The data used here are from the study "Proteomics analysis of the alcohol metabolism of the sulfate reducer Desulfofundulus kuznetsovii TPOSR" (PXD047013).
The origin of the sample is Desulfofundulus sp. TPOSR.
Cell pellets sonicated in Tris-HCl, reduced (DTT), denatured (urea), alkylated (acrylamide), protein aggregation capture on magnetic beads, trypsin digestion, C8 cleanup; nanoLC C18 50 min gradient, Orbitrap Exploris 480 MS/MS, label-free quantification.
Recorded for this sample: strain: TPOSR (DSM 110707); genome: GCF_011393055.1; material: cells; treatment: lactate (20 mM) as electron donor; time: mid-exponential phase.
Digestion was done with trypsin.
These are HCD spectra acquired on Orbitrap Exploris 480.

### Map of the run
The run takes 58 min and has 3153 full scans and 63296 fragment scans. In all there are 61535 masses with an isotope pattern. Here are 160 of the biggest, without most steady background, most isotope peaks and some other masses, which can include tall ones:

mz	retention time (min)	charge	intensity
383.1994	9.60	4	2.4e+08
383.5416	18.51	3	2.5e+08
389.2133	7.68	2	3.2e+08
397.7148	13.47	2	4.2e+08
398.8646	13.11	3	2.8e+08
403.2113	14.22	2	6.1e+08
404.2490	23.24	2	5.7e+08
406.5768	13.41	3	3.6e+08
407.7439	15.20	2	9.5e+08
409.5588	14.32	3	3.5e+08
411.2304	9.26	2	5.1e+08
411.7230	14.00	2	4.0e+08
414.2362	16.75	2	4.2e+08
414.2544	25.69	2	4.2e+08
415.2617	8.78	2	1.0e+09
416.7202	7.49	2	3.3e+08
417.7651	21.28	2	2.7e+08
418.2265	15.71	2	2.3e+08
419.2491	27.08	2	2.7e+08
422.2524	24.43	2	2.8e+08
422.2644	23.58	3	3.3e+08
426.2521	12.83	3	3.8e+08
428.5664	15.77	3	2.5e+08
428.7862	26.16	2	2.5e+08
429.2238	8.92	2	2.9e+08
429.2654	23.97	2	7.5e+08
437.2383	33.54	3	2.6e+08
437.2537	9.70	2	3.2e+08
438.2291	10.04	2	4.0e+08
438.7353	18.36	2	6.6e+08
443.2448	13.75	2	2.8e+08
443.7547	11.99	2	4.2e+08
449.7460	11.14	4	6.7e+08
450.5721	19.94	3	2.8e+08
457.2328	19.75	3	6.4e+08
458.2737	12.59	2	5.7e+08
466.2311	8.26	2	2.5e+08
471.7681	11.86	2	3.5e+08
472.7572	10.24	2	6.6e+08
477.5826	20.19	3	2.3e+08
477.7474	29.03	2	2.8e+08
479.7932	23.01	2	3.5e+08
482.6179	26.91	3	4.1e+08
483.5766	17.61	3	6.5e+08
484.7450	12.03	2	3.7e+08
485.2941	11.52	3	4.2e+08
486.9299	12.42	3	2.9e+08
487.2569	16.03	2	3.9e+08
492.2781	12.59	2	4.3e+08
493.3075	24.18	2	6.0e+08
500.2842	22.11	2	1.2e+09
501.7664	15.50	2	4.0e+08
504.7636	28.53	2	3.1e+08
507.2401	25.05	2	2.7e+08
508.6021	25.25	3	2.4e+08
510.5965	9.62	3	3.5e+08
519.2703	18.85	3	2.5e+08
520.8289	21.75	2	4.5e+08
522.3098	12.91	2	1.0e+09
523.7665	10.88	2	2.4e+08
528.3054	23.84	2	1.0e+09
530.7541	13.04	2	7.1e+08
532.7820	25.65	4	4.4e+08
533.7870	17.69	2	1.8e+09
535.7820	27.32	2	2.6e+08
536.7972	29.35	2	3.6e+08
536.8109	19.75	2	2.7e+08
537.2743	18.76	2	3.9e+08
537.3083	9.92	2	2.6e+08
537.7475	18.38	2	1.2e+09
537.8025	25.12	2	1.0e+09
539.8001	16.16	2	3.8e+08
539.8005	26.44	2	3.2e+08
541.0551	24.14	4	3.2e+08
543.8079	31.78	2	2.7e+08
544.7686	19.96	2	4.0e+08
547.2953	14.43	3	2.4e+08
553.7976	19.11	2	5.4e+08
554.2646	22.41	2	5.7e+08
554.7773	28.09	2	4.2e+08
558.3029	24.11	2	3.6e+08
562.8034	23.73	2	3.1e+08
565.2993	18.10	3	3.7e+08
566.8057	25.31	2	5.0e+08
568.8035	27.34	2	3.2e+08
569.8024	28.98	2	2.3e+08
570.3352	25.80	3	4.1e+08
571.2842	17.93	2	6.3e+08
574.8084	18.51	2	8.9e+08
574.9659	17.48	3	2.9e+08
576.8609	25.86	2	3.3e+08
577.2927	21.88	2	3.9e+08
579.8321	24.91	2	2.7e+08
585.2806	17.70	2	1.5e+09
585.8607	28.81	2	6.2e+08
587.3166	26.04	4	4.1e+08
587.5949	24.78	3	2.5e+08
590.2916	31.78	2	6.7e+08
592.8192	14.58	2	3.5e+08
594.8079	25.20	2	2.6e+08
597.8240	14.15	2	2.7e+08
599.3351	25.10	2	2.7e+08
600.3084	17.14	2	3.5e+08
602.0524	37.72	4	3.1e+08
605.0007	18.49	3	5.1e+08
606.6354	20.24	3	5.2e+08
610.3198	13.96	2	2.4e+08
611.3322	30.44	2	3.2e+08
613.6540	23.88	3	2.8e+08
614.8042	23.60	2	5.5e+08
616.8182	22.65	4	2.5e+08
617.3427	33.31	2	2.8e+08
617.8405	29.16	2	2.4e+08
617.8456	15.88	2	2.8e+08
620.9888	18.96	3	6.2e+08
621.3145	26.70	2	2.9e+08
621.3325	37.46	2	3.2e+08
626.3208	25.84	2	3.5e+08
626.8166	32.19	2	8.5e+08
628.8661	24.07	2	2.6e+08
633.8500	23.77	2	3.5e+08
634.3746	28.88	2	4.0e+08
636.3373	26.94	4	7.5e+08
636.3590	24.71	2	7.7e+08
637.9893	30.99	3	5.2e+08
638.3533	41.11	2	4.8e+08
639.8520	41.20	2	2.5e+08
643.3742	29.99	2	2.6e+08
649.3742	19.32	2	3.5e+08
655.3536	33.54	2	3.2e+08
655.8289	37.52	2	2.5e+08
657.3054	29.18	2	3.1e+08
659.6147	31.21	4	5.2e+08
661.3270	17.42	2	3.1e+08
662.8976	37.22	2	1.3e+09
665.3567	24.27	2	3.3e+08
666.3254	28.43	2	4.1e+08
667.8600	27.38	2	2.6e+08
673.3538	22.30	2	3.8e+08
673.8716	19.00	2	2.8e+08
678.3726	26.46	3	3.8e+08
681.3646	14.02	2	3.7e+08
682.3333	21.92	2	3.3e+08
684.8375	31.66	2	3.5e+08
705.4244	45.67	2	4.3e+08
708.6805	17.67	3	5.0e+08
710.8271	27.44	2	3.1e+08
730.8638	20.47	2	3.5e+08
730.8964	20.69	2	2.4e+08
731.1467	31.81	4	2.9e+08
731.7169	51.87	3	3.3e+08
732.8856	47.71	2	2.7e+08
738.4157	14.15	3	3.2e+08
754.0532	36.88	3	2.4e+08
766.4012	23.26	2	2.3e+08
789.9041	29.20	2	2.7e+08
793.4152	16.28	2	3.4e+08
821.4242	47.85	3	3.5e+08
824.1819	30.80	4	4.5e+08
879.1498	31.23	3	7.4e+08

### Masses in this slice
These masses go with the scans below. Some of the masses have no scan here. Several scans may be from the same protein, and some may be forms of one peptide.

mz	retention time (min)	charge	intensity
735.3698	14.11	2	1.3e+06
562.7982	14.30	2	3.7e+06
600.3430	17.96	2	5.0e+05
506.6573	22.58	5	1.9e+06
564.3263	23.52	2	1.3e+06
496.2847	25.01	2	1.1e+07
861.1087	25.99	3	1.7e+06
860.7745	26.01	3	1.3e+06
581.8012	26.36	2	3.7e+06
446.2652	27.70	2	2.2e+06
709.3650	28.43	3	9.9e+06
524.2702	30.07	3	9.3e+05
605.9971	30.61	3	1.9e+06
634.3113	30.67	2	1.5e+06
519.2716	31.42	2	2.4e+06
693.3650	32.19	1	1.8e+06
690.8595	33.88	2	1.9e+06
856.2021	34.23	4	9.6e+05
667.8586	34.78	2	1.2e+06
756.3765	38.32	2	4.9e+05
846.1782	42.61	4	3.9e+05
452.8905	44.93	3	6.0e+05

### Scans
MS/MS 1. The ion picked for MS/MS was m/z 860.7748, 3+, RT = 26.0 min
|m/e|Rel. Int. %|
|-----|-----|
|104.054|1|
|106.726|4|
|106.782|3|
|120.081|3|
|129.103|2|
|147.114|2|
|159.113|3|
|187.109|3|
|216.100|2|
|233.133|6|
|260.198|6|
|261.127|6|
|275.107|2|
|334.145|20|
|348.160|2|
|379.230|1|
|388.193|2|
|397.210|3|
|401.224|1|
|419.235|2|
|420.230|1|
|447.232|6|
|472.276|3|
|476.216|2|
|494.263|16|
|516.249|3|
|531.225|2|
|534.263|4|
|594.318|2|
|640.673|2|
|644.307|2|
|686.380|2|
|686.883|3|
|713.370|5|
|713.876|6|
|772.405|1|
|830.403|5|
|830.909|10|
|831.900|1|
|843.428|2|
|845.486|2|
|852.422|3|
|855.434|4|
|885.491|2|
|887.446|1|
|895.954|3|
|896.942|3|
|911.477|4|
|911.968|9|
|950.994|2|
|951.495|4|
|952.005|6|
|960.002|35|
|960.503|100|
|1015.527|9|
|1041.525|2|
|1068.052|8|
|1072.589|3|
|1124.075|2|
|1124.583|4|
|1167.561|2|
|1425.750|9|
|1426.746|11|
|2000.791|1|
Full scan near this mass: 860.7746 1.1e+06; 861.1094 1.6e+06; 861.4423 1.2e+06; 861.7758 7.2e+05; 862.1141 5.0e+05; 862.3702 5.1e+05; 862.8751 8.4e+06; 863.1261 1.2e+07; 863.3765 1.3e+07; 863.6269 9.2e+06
Top hit: SVM[Oxidation]LSQPPLADPVSQERQEPDLK
Confidence in the match: firm
Lower-ranked matches: -
Source protein: Methyl-viologen-reducing hydrogenase, delta subunit (SAMN02745219_00995, A0A1M6DTN6, Desulfofundulus thermosubterraneus)
Fragment annotation: 104.054 [M immonium] | 129.103 [y1-H2O] | 147.114 [y1] | 159.113 [a2] | 187.109 [b2] | 260.198 [y2] | 334.145 [b3] | 348.160 [M[Oxidation]LS internal] | 397.210 [PLAD internal] | 419.235 [a4] | 447.232 [b4] | 472.276 [y4] | 494.263 [PPLAD internal] | 516.249 [b5-H2O] | 534.263 [b5] | 644.307 [b6-H2O] | 713.370 [y12(2+)] | 713.876 [y12(2+) isotope] | 885.491 [y7] | 911.477 [y16(2+)] | 950.994 [y17-H2O(2+)] | 951.495 [b9-H2O] | 960.002 [y17(2+)] | 1015.527 [y18-NH3(2+)] | 1124.583 [y9-H2O] | 1425.750 [y12] | 1426.746 [y12 isotope]

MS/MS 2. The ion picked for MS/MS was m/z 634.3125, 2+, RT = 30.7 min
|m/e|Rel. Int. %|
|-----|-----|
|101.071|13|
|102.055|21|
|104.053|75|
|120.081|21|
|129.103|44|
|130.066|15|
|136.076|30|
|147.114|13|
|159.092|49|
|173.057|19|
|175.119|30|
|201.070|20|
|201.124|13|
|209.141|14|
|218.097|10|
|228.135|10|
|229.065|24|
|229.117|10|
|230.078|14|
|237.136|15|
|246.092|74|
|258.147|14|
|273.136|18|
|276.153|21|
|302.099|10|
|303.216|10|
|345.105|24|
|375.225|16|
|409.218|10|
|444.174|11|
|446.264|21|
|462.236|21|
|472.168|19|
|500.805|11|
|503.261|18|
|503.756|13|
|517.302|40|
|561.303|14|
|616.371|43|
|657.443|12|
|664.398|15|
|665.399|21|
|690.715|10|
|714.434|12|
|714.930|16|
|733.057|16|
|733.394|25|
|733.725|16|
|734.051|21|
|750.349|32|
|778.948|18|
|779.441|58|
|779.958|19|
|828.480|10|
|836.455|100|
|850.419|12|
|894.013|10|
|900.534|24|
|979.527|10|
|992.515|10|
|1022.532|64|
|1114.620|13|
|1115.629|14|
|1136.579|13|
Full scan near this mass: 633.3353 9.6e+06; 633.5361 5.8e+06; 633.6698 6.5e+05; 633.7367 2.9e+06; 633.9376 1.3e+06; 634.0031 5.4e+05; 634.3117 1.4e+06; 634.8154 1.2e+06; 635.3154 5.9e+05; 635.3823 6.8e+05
Top hit: MNWGYVAAVEK
Confidence in the match: firm
Lower-ranked matches: -
Source protein: NADH-quinone oxidoreductase subunit D (nuoD, A0A1M6KVT4, Desulfofundulus thermosubterraneus)
Fragment annotation: 102.055 [E immonium] | 104.053 [M immonium] | 129.103 [y1-H2O] | 136.076 [Y immonium] | 147.114 [y1] | 159.092 [W immonium] | 201.124 [VE-CO internal] | 218.097 [a2] | 229.065 [b2-NH3] | 229.117 [VE internal] | 246.092 [b2] | 258.147 [y2-H2O] | 276.153 [y2] | 375.225 [y3] | 446.264 [y4] | 472.168 [b4-NH3] | 503.261 [y9-NH3(2+)] | 517.302 [y5] | 616.371 [y6] | 779.441 [y7] | 836.455 [y8] | 1022.532 [y9] | 1136.579 [y10]

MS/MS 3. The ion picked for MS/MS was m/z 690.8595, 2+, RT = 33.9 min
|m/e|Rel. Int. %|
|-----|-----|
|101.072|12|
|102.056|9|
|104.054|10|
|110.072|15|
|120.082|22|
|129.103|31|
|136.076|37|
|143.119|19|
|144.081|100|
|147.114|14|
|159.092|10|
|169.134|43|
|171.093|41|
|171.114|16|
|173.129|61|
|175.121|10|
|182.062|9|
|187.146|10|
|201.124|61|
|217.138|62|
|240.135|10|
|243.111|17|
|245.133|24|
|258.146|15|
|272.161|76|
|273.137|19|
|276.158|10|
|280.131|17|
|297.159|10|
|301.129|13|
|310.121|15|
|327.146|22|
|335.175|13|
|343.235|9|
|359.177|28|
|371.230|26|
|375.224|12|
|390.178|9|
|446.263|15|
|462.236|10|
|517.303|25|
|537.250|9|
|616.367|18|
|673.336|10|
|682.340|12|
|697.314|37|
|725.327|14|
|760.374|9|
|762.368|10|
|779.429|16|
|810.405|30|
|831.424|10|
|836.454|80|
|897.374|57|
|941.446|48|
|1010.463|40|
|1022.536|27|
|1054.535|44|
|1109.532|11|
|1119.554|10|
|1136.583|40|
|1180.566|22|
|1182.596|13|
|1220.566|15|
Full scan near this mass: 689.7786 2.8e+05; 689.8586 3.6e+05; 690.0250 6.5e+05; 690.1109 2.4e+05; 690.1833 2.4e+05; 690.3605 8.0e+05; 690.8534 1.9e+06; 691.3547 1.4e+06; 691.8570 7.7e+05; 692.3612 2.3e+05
Compared with scan 2, this peptide measures about 113.09 Da heavier. Recurring here: scan 2's y3, y4, y5, y6, y7, y8, y9 and y10. Shifted by that mass: scan 2's b2 to 359.177 (b3 here).
Top hit: LMNWGYVAAVEK
Confidence in the match: firm
Lower-ranked matches: -
Source protein: NADH-quinone oxidoreductase subunit D (nuoD, A0A1M6KVT4, Desulfofundulus thermosubterraneus)
Fragment annotation: 102.056 [E immonium] | 104.054 [M immonium] | 129.103 [y1-H2O] | 136.076 [Y immonium] | 147.114 [y1] | 159.092 [W immonium] | 217.138 [a2] | 245.133 [b2] | 258.146 [y2-H2O] | 276.158 [y2] | 359.177 [b3] | 375.224 [y3] | 446.263 [y4] | 517.303 [y5] | 616.367 [y6] | 682.340 [precursor-NH3(2+)] | 779.429 [y7] | 836.454 [y8] | 1022.536 [y9] | 1119.554 [y10-NH3] | 1136.583 [y10]

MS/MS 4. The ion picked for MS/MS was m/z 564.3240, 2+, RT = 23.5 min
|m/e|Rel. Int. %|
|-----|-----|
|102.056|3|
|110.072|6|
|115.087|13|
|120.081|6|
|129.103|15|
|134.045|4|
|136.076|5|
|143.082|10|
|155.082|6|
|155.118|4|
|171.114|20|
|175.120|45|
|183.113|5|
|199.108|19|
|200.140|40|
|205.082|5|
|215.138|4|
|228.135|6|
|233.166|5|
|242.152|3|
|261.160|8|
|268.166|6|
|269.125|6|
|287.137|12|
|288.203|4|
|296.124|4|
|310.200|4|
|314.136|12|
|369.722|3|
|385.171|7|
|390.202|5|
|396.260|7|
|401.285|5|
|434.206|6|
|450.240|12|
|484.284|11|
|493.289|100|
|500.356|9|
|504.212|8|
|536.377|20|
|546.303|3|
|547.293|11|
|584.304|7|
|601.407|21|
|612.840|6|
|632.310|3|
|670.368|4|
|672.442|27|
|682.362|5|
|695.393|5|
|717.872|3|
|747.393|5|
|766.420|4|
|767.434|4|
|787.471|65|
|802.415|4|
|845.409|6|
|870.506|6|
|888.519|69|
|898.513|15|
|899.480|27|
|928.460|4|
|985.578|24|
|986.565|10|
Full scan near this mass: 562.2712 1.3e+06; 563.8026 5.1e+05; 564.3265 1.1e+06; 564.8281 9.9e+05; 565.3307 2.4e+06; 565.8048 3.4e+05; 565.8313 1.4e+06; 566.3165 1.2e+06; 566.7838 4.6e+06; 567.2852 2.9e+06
Top hit: AAPTDATVLIR
Confidence in the match: good
Lower-ranked matches: -
Source protein: PAS domain S-box-containing protein (SAMN02745219_00107, A0A1M6ADT3, Desulfofundulus thermosubterraneus)
Fragment annotation: 115.087 [a2] | 143.082 [b2] | 171.114 [PT-CO internal] | 175.120 [y1] | 199.108 [PT internal] | 288.203 [y2] | 296.124 [PTD-H2O internal] | 314.136 [PTD internal] | 385.171 [APTD internal] | 401.285 [y3] | 484.284 [y9-H2O(2+)] | 493.289 [y9(2+)] | 500.356 [y4] | 601.407 [y5] | 672.442 [y6] | 787.471 [y7] | 870.506 [y8-H2O] | 888.519 [y8] | 985.578 [y9]

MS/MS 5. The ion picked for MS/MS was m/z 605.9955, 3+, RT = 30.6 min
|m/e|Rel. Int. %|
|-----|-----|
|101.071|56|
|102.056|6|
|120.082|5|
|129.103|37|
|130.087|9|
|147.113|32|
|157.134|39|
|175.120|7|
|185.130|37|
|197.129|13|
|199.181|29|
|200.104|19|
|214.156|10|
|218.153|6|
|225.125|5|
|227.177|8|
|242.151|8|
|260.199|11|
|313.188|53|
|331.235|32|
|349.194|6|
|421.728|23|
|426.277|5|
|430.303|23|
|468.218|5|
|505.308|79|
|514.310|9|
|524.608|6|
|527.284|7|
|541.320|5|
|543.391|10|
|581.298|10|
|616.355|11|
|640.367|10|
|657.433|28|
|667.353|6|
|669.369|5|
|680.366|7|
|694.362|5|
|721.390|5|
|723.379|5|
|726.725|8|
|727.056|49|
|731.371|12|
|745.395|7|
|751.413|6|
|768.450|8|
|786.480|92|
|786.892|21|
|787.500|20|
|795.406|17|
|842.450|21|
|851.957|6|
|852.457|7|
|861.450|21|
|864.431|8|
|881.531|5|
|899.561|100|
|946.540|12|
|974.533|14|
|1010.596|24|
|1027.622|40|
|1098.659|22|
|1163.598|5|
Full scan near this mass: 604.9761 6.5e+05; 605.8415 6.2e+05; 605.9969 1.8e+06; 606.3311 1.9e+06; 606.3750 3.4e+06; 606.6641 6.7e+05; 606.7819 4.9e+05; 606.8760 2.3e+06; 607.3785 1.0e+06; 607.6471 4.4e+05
Top hit: IIQQAVEGLPEGPIMAK and a sodium ion in place of a proton (+21.982 Da), position not fixed by the fragments
Confidence in the match: good
Lower-ranked matches: -
Source protein: NADH-quinone oxidoreductase subunit D (nuoD, A0A1M6KVT4, Desulfofundulus thermosubterraneus)
Fragment annotation: 101.071 [Q immonium] | 102.056 [E immonium] | 129.103 [y1-H2O] | 130.087 [y1-NH3] | 147.113 [y1] | 199.181 [a2] | 218.153 [y2] | 227.177 [b2] | 349.194 [y3] | 421.728 [y8(2+)] | 616.355 [y6] | 667.353 [y13(2+)] | 731.371 [y14(2+)] | 745.395 [y7] | 786.892 [y15-NH3(2+)] | 795.406 [y15(2+)] | 842.450 [y8] | 851.957 [y16(2+)] | 852.457 [y16(2+) isotope] | 861.450 [b8] | 946.540 [a9] | 974.533 [b9]

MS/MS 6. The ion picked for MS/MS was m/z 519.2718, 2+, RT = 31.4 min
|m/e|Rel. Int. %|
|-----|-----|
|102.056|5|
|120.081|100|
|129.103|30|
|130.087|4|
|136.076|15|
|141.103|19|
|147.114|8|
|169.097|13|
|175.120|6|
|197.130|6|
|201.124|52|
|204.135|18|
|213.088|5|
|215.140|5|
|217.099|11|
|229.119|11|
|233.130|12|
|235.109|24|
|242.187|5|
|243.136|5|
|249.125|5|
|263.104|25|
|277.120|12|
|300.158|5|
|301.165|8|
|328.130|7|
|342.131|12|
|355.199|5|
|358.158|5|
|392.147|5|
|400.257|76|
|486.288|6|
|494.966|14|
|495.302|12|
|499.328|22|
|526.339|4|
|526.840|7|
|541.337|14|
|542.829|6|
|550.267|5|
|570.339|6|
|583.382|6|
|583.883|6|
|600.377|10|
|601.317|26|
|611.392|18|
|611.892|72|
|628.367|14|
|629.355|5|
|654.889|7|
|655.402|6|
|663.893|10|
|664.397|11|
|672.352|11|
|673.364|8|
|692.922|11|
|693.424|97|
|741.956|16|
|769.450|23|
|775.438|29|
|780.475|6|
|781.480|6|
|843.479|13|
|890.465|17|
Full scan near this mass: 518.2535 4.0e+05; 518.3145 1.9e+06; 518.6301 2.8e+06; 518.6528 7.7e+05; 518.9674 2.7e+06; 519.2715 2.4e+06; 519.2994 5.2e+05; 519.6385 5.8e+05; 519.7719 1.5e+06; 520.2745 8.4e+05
Top hit: FDFEVPVGK
Confidence in the match: firm
Lower-ranked matches: -
Source protein: NADH-quinone oxidoreductase subunit D (nuoD, A0A1M6KVT4, Desulfofundulus thermosubterraneus)
Fragment annotation: 102.056 [E immonium] | 120.081 [F immonium] | 129.103 [y1-H2O] | 130.087 [y1-NH3] | 147.114 [y1] | 204.135 [y2] | 235.109 [a2] | 263.104 [b2] | 392.147 [DFE internal] | 400.257 [y4] | 499.328 [y5] | 628.367 [y6] | 775.438 [y7] | 890.465 [y8]

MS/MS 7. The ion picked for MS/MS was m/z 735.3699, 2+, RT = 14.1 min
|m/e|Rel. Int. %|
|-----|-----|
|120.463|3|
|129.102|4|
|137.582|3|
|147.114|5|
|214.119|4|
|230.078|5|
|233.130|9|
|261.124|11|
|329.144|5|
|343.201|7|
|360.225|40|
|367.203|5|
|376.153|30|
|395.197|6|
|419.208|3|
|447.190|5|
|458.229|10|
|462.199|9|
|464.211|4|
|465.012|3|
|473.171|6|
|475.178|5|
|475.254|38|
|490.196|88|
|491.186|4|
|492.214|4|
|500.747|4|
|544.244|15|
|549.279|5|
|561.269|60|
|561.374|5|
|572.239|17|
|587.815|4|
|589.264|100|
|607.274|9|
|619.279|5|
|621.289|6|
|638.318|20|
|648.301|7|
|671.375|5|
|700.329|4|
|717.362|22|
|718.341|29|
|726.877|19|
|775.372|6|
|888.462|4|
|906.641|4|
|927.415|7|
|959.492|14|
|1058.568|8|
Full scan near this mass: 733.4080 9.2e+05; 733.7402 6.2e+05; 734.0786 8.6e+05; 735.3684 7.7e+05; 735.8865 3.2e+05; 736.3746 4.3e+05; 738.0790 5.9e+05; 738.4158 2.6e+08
Top hit: none found

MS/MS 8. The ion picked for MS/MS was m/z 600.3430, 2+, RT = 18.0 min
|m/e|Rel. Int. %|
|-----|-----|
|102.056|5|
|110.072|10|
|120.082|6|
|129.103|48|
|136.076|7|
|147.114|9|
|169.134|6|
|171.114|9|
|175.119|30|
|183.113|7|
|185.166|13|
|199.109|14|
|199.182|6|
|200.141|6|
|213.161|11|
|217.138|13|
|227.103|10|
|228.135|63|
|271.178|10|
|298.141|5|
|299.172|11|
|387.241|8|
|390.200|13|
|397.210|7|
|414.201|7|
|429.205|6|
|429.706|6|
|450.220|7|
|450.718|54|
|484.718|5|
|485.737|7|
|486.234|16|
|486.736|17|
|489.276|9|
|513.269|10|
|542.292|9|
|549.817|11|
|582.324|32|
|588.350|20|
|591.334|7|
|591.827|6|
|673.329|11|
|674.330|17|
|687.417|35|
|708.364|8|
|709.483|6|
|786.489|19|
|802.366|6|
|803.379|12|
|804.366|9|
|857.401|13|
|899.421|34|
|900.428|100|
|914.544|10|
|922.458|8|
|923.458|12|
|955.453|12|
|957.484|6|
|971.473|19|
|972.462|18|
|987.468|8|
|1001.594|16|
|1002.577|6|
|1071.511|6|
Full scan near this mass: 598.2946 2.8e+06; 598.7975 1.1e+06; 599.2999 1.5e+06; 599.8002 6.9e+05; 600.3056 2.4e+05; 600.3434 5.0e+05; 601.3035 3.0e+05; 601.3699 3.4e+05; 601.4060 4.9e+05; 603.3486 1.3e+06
Top hit: TPSQVVVISNR
Confidence in the match: firm
Lower-ranked matches: -
Source protein: Trehalose 6-phosphate synthase (SAMN02745219_02884, A0A1M6KH70, Desulfofundulus thermosubterraneus)
Fragment annotation: 171.114 [a2] | 175.119 [y1] | 199.109 [b2] | 414.201 [b4] | 489.276 [y4] | 513.269 [b5] | 549.817 [y10(2+)] | 588.350 [y5] | 591.334 [precursor-H2O(2+)] | 591.827 [precursor-NH3(2+)] | 687.417 [y6] | 786.489 [y7] | 914.544 [y8]
Further peaks fit a co-eluting peptide: AGVAPEMMVHR/2 at m/z 599.30, with 228.135 [b3] | 299.172 [b4] | 542.292 [y4] | 673.329 [y5] | 899.421 [y7]

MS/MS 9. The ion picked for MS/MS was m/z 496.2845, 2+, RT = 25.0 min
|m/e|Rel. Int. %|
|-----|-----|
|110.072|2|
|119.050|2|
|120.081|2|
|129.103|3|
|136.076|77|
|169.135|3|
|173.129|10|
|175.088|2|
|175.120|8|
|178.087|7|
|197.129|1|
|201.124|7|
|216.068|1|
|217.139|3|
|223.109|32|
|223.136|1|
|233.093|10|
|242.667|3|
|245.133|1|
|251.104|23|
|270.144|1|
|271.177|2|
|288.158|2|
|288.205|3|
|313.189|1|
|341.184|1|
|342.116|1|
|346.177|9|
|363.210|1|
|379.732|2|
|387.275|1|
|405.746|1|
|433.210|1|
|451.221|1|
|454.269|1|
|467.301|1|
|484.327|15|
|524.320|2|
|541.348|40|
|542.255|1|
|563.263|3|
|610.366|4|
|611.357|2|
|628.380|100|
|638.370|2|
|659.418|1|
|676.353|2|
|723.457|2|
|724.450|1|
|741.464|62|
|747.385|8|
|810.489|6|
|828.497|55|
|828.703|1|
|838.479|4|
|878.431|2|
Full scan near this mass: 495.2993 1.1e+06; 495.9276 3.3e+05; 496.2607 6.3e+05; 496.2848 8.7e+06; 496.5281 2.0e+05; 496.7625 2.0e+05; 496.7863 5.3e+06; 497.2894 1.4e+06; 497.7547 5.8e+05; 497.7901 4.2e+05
Top hit: YSLSGPVLR
Confidence in the match: firm
Lower-ranked matches: -
Source protein: NADH-quinone oxidoreductase subunit D (nuoD, A0A1M6KVT4, Desulfofundulus thermosubterraneus)
Fragment annotation: 136.076 [Y immonium] | 169.135 [PV-CO internal] | 173.129 [SL-CO internal] | 175.120 [y1] | 197.129 [PV internal] | 201.124 [SL internal] | 223.109 [a2] | 233.093 [b2-H2O] | 242.667 [y4(2+)] | 251.104 [b2] | 270.144 [SLS-H2O internal] | 271.177 [y5(2+)] | 288.158 [SLS internal] | 288.205 [y2] | 341.184 [SGPV internal] | 346.177 [b3-H2O] | 387.275 [y3] | 405.746 [y8-H2O(2+)] | 433.210 [b4-H2O] | 451.221 [b4] | 467.301 [y4-NH3] | 484.327 [y4] | 524.320 [y5-NH3] | 541.348 [y5] | 610.366 [y6-H2O] | 611.357 [y6-NH3] | 628.380 [y6] | 723.457 [y7-H2O] | 741.464 [y7] | 810.489 [y8-H2O] | 828.497 [y8]

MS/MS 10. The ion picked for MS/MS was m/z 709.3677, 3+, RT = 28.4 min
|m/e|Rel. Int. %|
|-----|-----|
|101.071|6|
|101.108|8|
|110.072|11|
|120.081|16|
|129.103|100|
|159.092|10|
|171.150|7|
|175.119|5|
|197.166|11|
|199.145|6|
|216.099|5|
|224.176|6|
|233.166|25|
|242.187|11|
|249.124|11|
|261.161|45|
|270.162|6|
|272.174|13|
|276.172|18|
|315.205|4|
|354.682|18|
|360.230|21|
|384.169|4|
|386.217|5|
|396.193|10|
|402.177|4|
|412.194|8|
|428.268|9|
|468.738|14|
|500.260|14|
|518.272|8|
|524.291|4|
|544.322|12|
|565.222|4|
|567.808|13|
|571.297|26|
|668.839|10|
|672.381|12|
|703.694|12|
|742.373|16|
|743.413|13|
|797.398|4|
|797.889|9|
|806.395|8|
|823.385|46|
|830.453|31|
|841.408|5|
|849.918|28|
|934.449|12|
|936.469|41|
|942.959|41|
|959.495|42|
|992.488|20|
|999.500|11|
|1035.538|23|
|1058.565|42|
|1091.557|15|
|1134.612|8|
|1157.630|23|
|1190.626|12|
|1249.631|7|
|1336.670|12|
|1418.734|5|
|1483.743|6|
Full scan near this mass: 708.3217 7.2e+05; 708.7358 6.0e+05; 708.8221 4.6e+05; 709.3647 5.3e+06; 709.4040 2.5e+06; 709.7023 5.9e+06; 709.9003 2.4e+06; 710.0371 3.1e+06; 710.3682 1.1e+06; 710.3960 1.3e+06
Top hit: not identified

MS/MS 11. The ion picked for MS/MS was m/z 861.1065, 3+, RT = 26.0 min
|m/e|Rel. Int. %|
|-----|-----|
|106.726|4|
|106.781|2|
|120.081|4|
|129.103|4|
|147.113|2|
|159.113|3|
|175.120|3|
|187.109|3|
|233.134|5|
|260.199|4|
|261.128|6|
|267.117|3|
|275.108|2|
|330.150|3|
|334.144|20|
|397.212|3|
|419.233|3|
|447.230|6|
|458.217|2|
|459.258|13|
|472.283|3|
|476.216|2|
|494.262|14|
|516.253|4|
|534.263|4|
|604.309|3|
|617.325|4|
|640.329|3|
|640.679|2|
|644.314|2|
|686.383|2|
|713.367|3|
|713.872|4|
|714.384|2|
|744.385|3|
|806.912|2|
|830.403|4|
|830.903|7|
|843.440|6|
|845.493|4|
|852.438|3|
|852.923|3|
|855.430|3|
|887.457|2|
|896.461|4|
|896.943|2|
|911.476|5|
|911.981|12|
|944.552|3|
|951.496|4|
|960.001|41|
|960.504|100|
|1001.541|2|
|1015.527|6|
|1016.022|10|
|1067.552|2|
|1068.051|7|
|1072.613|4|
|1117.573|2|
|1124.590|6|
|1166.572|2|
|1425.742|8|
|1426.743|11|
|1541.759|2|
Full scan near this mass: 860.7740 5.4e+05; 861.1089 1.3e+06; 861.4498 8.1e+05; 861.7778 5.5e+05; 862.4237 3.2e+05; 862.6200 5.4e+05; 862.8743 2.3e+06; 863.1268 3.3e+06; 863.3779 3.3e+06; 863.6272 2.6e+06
Relative to scan 1, this peptide measures about 1.00 Da heavier. Shared peaks include that scan's b2, b3, b4, b5, y1, y2 and y4. Moved by the same mass, divided by the ion's charge: scan 1's y12 to 1426.743, y12(2+) to 713.872, y16(2+) to 911.981, y17(2+) to 960.504.
Top hit: SVM[Oxidation]LSQPPLADPVSQERQ[Deamidated]EPDLK
Confidence in the match: fair
Lower-ranked matches: SVM[Oxidation]LSQPPLADPVSQ[Deamidated]ERQEPDLK [speculative]
The doubt is over which residue is modified.
Source protein: Methyl-viologen-reducing hydrogenase, delta subunit (SAMN02745219_00995, A0A1M6DTN6, Desulfofundulus thermosubterraneus)
Fragment annotation (best match): 129.103 [y1-H2O] | 147.113 [y1] | 159.113 [a2] | 187.109 [b2] | 233.134 [M[Oxidation]L-CO internal] | 260.199 [y2] | 261.128 [M[Oxidation]L internal] | 334.144 [b3] | 397.212 [PLAD internal] | 447.230 [b4] | 472.283 [y4] | 516.253 [b5-H2O] | 534.263 [b5] | 644.314 [b6-H2O] | 713.872 [y12(2+)] | 806.912 [y14(2+)] | 855.430 [precursor-NH3(3+)] | 911.981 [y16(2+)] | 951.496 [b9-H2O] | 960.504 [y17(2+)] | 1015.527 [y18-H2O(2+)] | 1016.022 [y18-NH3(2+)] | 1068.051 [y19(2+)] | 1124.590 [y20(2+)] | 1426.743 [y12] | 1541.759 [y13]

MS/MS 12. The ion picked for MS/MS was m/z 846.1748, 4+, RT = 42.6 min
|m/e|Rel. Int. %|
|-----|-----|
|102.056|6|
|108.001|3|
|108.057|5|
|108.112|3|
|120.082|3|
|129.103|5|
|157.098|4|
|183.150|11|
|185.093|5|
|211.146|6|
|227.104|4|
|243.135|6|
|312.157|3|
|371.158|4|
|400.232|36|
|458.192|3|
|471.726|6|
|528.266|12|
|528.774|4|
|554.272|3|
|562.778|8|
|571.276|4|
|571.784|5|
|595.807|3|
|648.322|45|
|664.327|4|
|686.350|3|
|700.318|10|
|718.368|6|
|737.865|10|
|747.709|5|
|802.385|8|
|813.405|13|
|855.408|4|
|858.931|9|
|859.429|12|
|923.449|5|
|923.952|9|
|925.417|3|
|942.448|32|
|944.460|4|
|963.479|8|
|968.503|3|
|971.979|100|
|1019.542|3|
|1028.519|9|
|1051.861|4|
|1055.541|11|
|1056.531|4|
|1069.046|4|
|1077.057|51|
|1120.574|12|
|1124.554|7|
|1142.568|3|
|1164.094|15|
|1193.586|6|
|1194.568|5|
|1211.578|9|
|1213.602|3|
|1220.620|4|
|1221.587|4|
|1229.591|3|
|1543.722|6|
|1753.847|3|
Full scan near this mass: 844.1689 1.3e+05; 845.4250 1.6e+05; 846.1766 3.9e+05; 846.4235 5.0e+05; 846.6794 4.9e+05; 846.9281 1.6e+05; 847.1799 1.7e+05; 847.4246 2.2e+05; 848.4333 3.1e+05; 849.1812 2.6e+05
Top hit: no peptide assigned

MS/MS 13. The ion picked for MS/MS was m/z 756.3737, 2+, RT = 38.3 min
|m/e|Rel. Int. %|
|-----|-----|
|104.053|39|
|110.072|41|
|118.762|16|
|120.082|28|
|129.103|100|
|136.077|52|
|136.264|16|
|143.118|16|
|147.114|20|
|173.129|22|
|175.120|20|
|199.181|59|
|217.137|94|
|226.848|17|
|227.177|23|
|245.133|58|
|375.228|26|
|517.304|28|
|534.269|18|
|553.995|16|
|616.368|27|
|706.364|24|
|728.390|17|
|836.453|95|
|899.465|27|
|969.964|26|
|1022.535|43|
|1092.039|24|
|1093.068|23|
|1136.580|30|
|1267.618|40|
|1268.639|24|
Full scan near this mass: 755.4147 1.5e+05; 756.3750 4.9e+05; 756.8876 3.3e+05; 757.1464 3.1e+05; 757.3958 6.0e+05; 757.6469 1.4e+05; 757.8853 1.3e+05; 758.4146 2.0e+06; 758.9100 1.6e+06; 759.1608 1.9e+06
Relative to scan 3, this peptide measures about 131.03 Da heavier. The peaks in common include that scan's y1, y3, y5, y6, y8, y9 and y10.
Top hit: MLMNWGYVAAVEK
Confidence in the match: firm
Lower-ranked matches: -
Source protein: NADH-quinone oxidoreductase subunit D (nuoD, A0A1M6KVT4, Desulfofundulus thermosubterraneus)
Fragment annotation: 104.053 [M immonium] | 129.103 [y1-H2O] | 136.077 [Y immonium] | 147.114 [y1] | 217.137 [a2] | 245.133 [b2] | 375.228 [y3] | 517.304 [y5] | 616.368 [y6] | 836.453 [y8] | 1022.535 [y9] | 1136.580 [y10] | 1267.618 [y11]

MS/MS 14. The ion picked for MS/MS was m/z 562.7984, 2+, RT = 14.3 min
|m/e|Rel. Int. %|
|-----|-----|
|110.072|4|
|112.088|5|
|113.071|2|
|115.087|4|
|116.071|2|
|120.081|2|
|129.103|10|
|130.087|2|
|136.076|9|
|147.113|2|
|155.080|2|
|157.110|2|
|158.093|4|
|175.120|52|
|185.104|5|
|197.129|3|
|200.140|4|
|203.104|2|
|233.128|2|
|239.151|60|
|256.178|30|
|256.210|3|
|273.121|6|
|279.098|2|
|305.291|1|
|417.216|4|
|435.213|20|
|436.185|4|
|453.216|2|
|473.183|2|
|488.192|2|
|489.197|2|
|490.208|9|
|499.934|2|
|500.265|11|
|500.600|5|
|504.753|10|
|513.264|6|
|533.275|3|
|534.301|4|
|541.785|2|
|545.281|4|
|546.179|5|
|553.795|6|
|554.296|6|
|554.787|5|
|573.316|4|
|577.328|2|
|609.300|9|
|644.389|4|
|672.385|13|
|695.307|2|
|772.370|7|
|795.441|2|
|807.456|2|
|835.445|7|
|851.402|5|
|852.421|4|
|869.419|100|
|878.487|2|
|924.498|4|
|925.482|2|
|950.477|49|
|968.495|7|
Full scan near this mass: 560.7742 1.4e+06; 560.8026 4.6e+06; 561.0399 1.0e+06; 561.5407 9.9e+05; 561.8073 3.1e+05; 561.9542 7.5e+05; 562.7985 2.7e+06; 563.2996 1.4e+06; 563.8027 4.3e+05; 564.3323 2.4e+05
Top hit: VRPYGVYDR
Confidence in the match: firm
Lower-ranked matches: -
Source protein: NADH-quinone oxidoreductase subunit D (nuoD, A0A1M6KVT4, Desulfofundulus thermosubterraneus)
Fragment annotation: 112.088 [R-NH3 immonium] | 136.076 [Y immonium] | 157.110 [y1-H2O] | 158.093 [y1-NH3] | 175.120 [y1] | 239.151 [b2-NH3] | 256.178 [b2] | 273.121 [y2-NH3] | 279.098 [YD internal] | 417.216 [PYGV internal] | 435.213 [y7(2+)] | 436.185 [y3-NH3] | 453.216 [y3] | 504.753 [y8-NH3(2+)] | 513.264 [y8(2+)] | 553.795 [precursor-H2O(2+)] | 554.296 [precursor-H2O(2+) isotope] | 573.316 [b5] | 609.300 [y5] | 644.389 [a6] | 672.385 [b6] | 695.307 [PYGVYD internal] | 772.370 [y6] | 807.456 [a7] | 835.445 [b7] | 851.402 [y7-H2O] | 869.419 [y7] | 950.477 [b8]

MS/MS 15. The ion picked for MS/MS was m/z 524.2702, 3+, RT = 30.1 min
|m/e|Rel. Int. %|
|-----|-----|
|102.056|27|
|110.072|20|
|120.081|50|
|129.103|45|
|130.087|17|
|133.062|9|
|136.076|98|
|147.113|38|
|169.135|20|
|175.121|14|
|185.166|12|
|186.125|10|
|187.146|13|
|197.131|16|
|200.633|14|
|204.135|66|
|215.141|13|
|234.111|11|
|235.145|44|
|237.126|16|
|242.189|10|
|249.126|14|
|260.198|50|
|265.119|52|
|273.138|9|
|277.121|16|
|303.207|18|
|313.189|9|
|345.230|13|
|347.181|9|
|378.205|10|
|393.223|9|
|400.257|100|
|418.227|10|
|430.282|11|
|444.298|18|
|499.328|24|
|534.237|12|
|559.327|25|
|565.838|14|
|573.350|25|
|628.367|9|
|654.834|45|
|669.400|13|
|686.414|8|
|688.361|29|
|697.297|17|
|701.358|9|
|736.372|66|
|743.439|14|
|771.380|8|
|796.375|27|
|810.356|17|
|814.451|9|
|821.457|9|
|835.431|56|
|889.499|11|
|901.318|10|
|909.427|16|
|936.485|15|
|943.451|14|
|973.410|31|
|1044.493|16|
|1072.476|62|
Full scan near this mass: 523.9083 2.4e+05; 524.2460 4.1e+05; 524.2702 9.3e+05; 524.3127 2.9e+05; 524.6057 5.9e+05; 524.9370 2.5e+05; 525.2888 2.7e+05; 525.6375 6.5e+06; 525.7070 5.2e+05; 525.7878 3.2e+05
Relative to scan 6, this peptide measures about 533.26 Da heavier. Shared peaks include that scan's y1, y2, y4, y5 and y6. Shifted by that mass: scan 6's b2 to 796.375 (b6 here).
Top hit: VYDRFDFEVPVGK
Confidence in the match: firm
Lower-ranked matches: -
Source protein: NADH-quinone oxidoreductase subunit D (nuoD, A0A1M6KVT4, Desulfofundulus thermosubterraneus)
Fragment annotation: 102.056 [E immonium] | 120.081 [F immonium] | 129.103 [y1-H2O] | 130.087 [y1-NH3] | 136.076 [Y immonium] | 147.113 [y1] | 169.135 [VP-CO internal] | 186.125 [y2-H2O] | 197.131 [VP internal] | 200.633 [y4(2+)] | 204.135 [y2] | 235.145 [a2] | 249.126 [FE-CO internal] | 277.121 [FE internal] | 303.207 [y3] | 400.257 [y4] | 499.328 [y5] | 534.237 [DRFD internal] | 628.367 [y6] | 654.834 [y11(2+)] | 736.372 [y12(2+)] | 796.375 [b6] | 1072.476 [b8]

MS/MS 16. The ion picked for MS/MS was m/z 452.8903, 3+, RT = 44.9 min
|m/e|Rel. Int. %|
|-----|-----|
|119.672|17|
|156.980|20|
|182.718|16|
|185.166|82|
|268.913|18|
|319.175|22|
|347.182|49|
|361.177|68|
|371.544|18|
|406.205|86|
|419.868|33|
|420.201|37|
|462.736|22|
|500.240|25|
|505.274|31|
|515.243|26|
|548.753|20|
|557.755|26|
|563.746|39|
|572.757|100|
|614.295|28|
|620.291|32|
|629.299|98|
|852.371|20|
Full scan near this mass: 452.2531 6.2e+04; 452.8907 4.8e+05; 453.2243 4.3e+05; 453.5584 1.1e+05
Top hit: VLDLLEMVSGSR and a calcium ion in place of two protons (+37.947 Da), position not fixed by the fragments
Confidence in the match: good
Lower-ranked matches: -
Source protein: NADH-quinone oxidoreductase subunit D (nuoD, A0A1M6KVT4, Desulfofundulus thermosubterraneus)
Fragment annotation: 185.166 [a2] | 319.175 [y3] | 406.205 [y4] | 419.868 [y11(3+)] | 420.201 [y11(3+) isotope] | 505.274 [y5] | 515.243 [y9(2+)] | 563.746 [y10-H2O(2+)] | 572.757 [y10(2+)] | 620.291 [y11-H2O(2+)] | 629.299 [y11(2+)]

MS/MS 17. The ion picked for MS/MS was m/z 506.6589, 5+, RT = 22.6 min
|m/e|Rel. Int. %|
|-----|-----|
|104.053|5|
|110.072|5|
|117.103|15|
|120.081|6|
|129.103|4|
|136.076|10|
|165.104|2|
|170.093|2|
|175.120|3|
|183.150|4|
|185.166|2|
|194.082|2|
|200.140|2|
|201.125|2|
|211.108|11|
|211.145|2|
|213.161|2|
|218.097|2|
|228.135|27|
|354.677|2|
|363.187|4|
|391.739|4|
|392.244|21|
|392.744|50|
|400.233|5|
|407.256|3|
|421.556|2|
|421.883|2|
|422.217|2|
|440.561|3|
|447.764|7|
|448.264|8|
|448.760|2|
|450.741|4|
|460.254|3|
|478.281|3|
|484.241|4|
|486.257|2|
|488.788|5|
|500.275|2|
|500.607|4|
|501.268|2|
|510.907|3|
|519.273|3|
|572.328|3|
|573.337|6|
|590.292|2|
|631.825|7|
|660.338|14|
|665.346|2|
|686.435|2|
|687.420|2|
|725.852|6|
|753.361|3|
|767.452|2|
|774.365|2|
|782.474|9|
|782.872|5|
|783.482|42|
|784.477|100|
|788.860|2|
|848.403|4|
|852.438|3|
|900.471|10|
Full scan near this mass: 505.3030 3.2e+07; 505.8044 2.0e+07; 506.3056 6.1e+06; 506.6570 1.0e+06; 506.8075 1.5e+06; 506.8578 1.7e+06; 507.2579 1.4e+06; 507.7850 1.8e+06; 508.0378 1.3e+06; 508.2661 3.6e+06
Top hit: MKTQTYVLNMGPQHPSTHGVFR
Confidence in the match: firm
Lower-ranked matches: -
Source protein: NADH-quinone oxidoreductase subunit D (nuoD, A0A1M6KVT4, Desulfofundulus thermosubterraneus)
Fragment annotation: 104.053 [M immonium] | 110.072 [H immonium] | 120.081 [F immonium] | 136.076 [Y immonium] | 175.120 [y1] | 421.556 [y11(3+)] | 440.561 [y12(3+)] | 450.741 [y8(2+)] | 478.281 [y4] | 484.241 [y13(3+)] | 519.273 [y9(2+)] | 590.292 [b5] | 631.825 [y11(2+)] | 660.338 [y12(2+)] | 725.852 [y13(2+)] | 753.361 [b6] | 774.365 [y14-NH3(2+)] | 782.872 [y14(2+)] | 852.438 [b7] | 900.471 [y8]

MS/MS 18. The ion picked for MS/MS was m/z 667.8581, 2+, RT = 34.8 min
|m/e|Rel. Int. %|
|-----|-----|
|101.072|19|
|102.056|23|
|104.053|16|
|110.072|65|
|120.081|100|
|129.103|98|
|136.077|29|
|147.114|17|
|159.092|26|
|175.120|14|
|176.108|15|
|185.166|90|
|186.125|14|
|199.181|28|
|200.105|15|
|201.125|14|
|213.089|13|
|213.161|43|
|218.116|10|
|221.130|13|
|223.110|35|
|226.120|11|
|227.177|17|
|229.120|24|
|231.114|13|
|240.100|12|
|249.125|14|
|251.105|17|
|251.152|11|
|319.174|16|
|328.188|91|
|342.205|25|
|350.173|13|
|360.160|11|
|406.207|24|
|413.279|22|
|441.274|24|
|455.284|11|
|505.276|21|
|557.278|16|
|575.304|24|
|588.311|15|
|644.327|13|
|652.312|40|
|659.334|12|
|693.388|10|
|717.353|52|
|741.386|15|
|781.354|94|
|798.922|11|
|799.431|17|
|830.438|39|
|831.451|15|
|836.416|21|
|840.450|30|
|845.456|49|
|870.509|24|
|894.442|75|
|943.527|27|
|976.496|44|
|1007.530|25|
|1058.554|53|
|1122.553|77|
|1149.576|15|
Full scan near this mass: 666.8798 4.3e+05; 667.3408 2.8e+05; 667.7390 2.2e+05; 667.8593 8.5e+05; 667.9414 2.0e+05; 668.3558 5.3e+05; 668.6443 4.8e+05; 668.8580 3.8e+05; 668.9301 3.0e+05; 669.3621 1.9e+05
Relative to scan 16, this peptide measures about 21.95 Da lighter. The peaks in common include scan 16's y3, y4 and y5.
Top hit: VLDLLEM[Oxidation]VSGSR
Confidence in the match: firm
Lower-ranked matches: -
Source protein: NADH-quinone oxidoreductase subunit D (nuoD, A0A1M6KVT4, Desulfofundulus thermosubterraneus)
Fragment annotation: 102.056 [E immonium] | 104.053 [M immonium] | 175.120 [y1] | 185.166 [a2] | 213.161 [b2] | 319.174 [y3] | 328.188 [b3] | 342.205 [LDL internal] | 406.207 [y4] | 413.279 [a4] | 441.274 [b4] | 505.276 [y5] | 588.311 [y6-CH4SO] | 652.312 [y6] | 717.353 [y7-CH4SO] | 781.354 [y7] | 830.438 [b7] | 894.442 [y8] | 943.527 [y9-CH4SO] | 1007.530 [y9] | 1058.554 [y10-CH4SO] | 1122.553 [y10]

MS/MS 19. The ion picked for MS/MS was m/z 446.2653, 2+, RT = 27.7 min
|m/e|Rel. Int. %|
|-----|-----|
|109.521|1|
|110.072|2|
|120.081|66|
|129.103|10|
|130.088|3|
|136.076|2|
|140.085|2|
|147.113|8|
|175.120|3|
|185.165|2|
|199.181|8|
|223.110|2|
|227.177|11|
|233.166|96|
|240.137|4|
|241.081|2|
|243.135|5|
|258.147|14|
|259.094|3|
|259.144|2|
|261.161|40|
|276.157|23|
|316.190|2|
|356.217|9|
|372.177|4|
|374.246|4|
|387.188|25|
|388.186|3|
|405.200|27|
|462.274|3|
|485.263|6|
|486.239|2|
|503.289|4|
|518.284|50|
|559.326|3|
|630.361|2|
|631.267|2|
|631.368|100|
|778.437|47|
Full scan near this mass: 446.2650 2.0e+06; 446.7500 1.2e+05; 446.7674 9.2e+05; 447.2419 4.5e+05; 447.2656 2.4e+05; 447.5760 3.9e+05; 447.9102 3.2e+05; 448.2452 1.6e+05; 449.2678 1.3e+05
Top hit: IFLLEEK
Confidence in the match: firm
Lower-ranked matches: -
Source protein: UPF0235 protein SAMN02745219_00670 (SAMN02745219_00670, A0A1M6CG85, Desulfofundulus thermosubterraneus)
Fragment annotation: 120.081 [F immonium] | 129.103 [y1-H2O] | 130.088 [y1-NH3] | 147.113 [y1] | 199.181 [LL-CO internal] | 227.177 [LL internal] | 233.166 [a2] | 241.081 [EE-H2O internal] | 243.135 [LE internal] | 258.147 [y2-H2O] | 259.094 [EE internal] | 261.161 [b2] | 276.157 [y2] | 316.190 [y5(2+)] | 356.217 [LLE internal] | 372.177 [LEE internal] | 374.246 [b3] | 387.188 [y3-H2O] | 405.200 [y3] | 485.263 [LLEE internal] | 503.289 [FLLE internal] | 518.284 [y4] | 631.368 [y5] | 778.437 [y6]

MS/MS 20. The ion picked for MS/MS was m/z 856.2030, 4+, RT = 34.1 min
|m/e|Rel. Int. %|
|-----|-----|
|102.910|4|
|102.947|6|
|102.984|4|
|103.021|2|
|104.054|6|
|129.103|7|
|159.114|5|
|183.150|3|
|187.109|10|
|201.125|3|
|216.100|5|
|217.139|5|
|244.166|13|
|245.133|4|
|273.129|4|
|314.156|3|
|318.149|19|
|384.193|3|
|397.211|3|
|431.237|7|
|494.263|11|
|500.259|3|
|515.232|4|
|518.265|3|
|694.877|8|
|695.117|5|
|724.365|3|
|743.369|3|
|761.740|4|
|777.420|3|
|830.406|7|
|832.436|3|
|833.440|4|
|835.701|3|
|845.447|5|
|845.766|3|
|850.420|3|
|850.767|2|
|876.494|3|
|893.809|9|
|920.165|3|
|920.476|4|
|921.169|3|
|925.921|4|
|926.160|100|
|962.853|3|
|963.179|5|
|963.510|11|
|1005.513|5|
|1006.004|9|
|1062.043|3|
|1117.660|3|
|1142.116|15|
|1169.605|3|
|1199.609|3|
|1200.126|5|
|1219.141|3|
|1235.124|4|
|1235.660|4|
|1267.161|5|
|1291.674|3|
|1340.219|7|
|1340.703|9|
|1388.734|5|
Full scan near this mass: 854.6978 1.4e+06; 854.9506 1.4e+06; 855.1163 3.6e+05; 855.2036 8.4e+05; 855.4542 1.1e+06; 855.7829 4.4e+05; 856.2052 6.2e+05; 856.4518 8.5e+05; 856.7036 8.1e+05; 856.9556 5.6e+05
Top hit: SVMLSQPPLADPVSQERQEPDLKVVASFEPK
Confidence in the match: good
Lower-ranked matches: -
Source protein: Methyl-viologen-reducing hydrogenase, delta subunit (SAMN02745219_00995, A0A1M6DTN6, Desulfofundulus thermosubterraneus)
Fragment annotation: 104.054 [M immonium] | 129.103 [y1-H2O] | 159.114 [a2] | 187.109 [b2] | 201.125 [LS internal] | 216.100 [SQ internal] | 217.139 [ML-CO internal] | 244.166 [y2] | 245.133 [ML internal] | 318.149 [b3] | 397.211 [PLAD internal] | 431.237 [b4] | 494.263 [PPLAD internal] | 500.259 [b5-H2O] | 518.265 [b5] | 743.369 [b7] | 761.740 [y20(3+)] | 777.420 [y7] | 876.494 [y8] | 893.809 [y24(3+)] | 926.160 [y25(3+)] | 1117.660 [y10] | 1142.116 [y20(2+)] | 1199.609 [y21(2+)] | 1235.124 [y22(2+)] | 1291.674 [y23(2+)] | 1340.219 [y24(2+)] | 1388.734 [y25(2+)]

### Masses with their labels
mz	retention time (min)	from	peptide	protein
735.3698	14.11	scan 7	unknown	-
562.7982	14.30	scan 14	VRPYGVYDR	nuoD
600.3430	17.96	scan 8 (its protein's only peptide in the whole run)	TPSQVVVISNR	Trehalose 6-phosphate synthase (A0A1M6KH70) (rests on one peptide)
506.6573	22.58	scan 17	MKTQTYVLNMGPQHPSTHGVFR	nuoD
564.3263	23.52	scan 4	AAPTDATVLIR	PAS domain S-box-containing protein (A0A1M6ADT3)
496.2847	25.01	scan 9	YSLSGPVLR	nuoD
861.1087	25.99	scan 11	SVM[Oxidation]LSQPPLADPVSQERQ[Deamidated]EPDLK (site uncertain)	Methyl-viologen-reducing hydrogenase, delta subunit (A0A1M6DTN6)
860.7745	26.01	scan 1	SVM[Oxidation]LSQPPLADPVSQERQEPDLK	Methyl-viologen-reducing hydrogenase, delta subunit (A0A1M6DTN6)
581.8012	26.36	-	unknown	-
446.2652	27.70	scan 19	IFLLEEK	UPF0235 protein SAMN02745219_00670 (A0A1M6CG85)
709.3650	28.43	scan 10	unknown	-
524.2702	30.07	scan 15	VYDRFDFEVPVGK	nuoD
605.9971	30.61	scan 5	IIQQAVEGLPEGPIMAK with a sodium ion in place of a proton (+21.982 Da) (unlocalised)	nuoD
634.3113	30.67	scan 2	MNWGYVAAVEK	nuoD
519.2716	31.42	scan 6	FDFEVPVGK	nuoD
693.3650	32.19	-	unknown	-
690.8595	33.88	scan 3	LMNWGYVAAVEK	nuoD
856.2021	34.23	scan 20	SVMLSQPPLADPVSQERQEPDLKVVASFEPK	Methyl-viologen-reducing hydrogenase, delta subunit (A0A1M6DTN6)
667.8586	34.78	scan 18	VLDLLEM[Oxidation]VSGSR	nuoD
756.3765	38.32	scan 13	MLMNWGYVAAVEK	nuoD
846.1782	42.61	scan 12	unknown	-
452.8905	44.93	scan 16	VLDLLEMVSGSR with a calcium ion in place of two protons (+37.947 Da); the site is not settled	nuoD

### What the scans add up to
- Scans 1, 11 and 20: 2 peptides of Methyl-viologen-reducing hydrogenase, delta subunit (SAMN02745219_00995, A0A1M6DTN6, Desulfofundulus thermosubterraneus). These scans cover residues 2-32 of its 91 residues.
- Scans 2, 3, 5, 6, 9, 13, 14, 15, 16, 17 and 18: 10 peptides of NADH-quinone oxidoreductase subunit D (nuoD, A0A1M6KVT4, Desulfofundulus thermosubterraneus). These scans cover residues 1-22, 71-83, 136-147, 212-220, 231-248 and 269-285 of its 364 residues.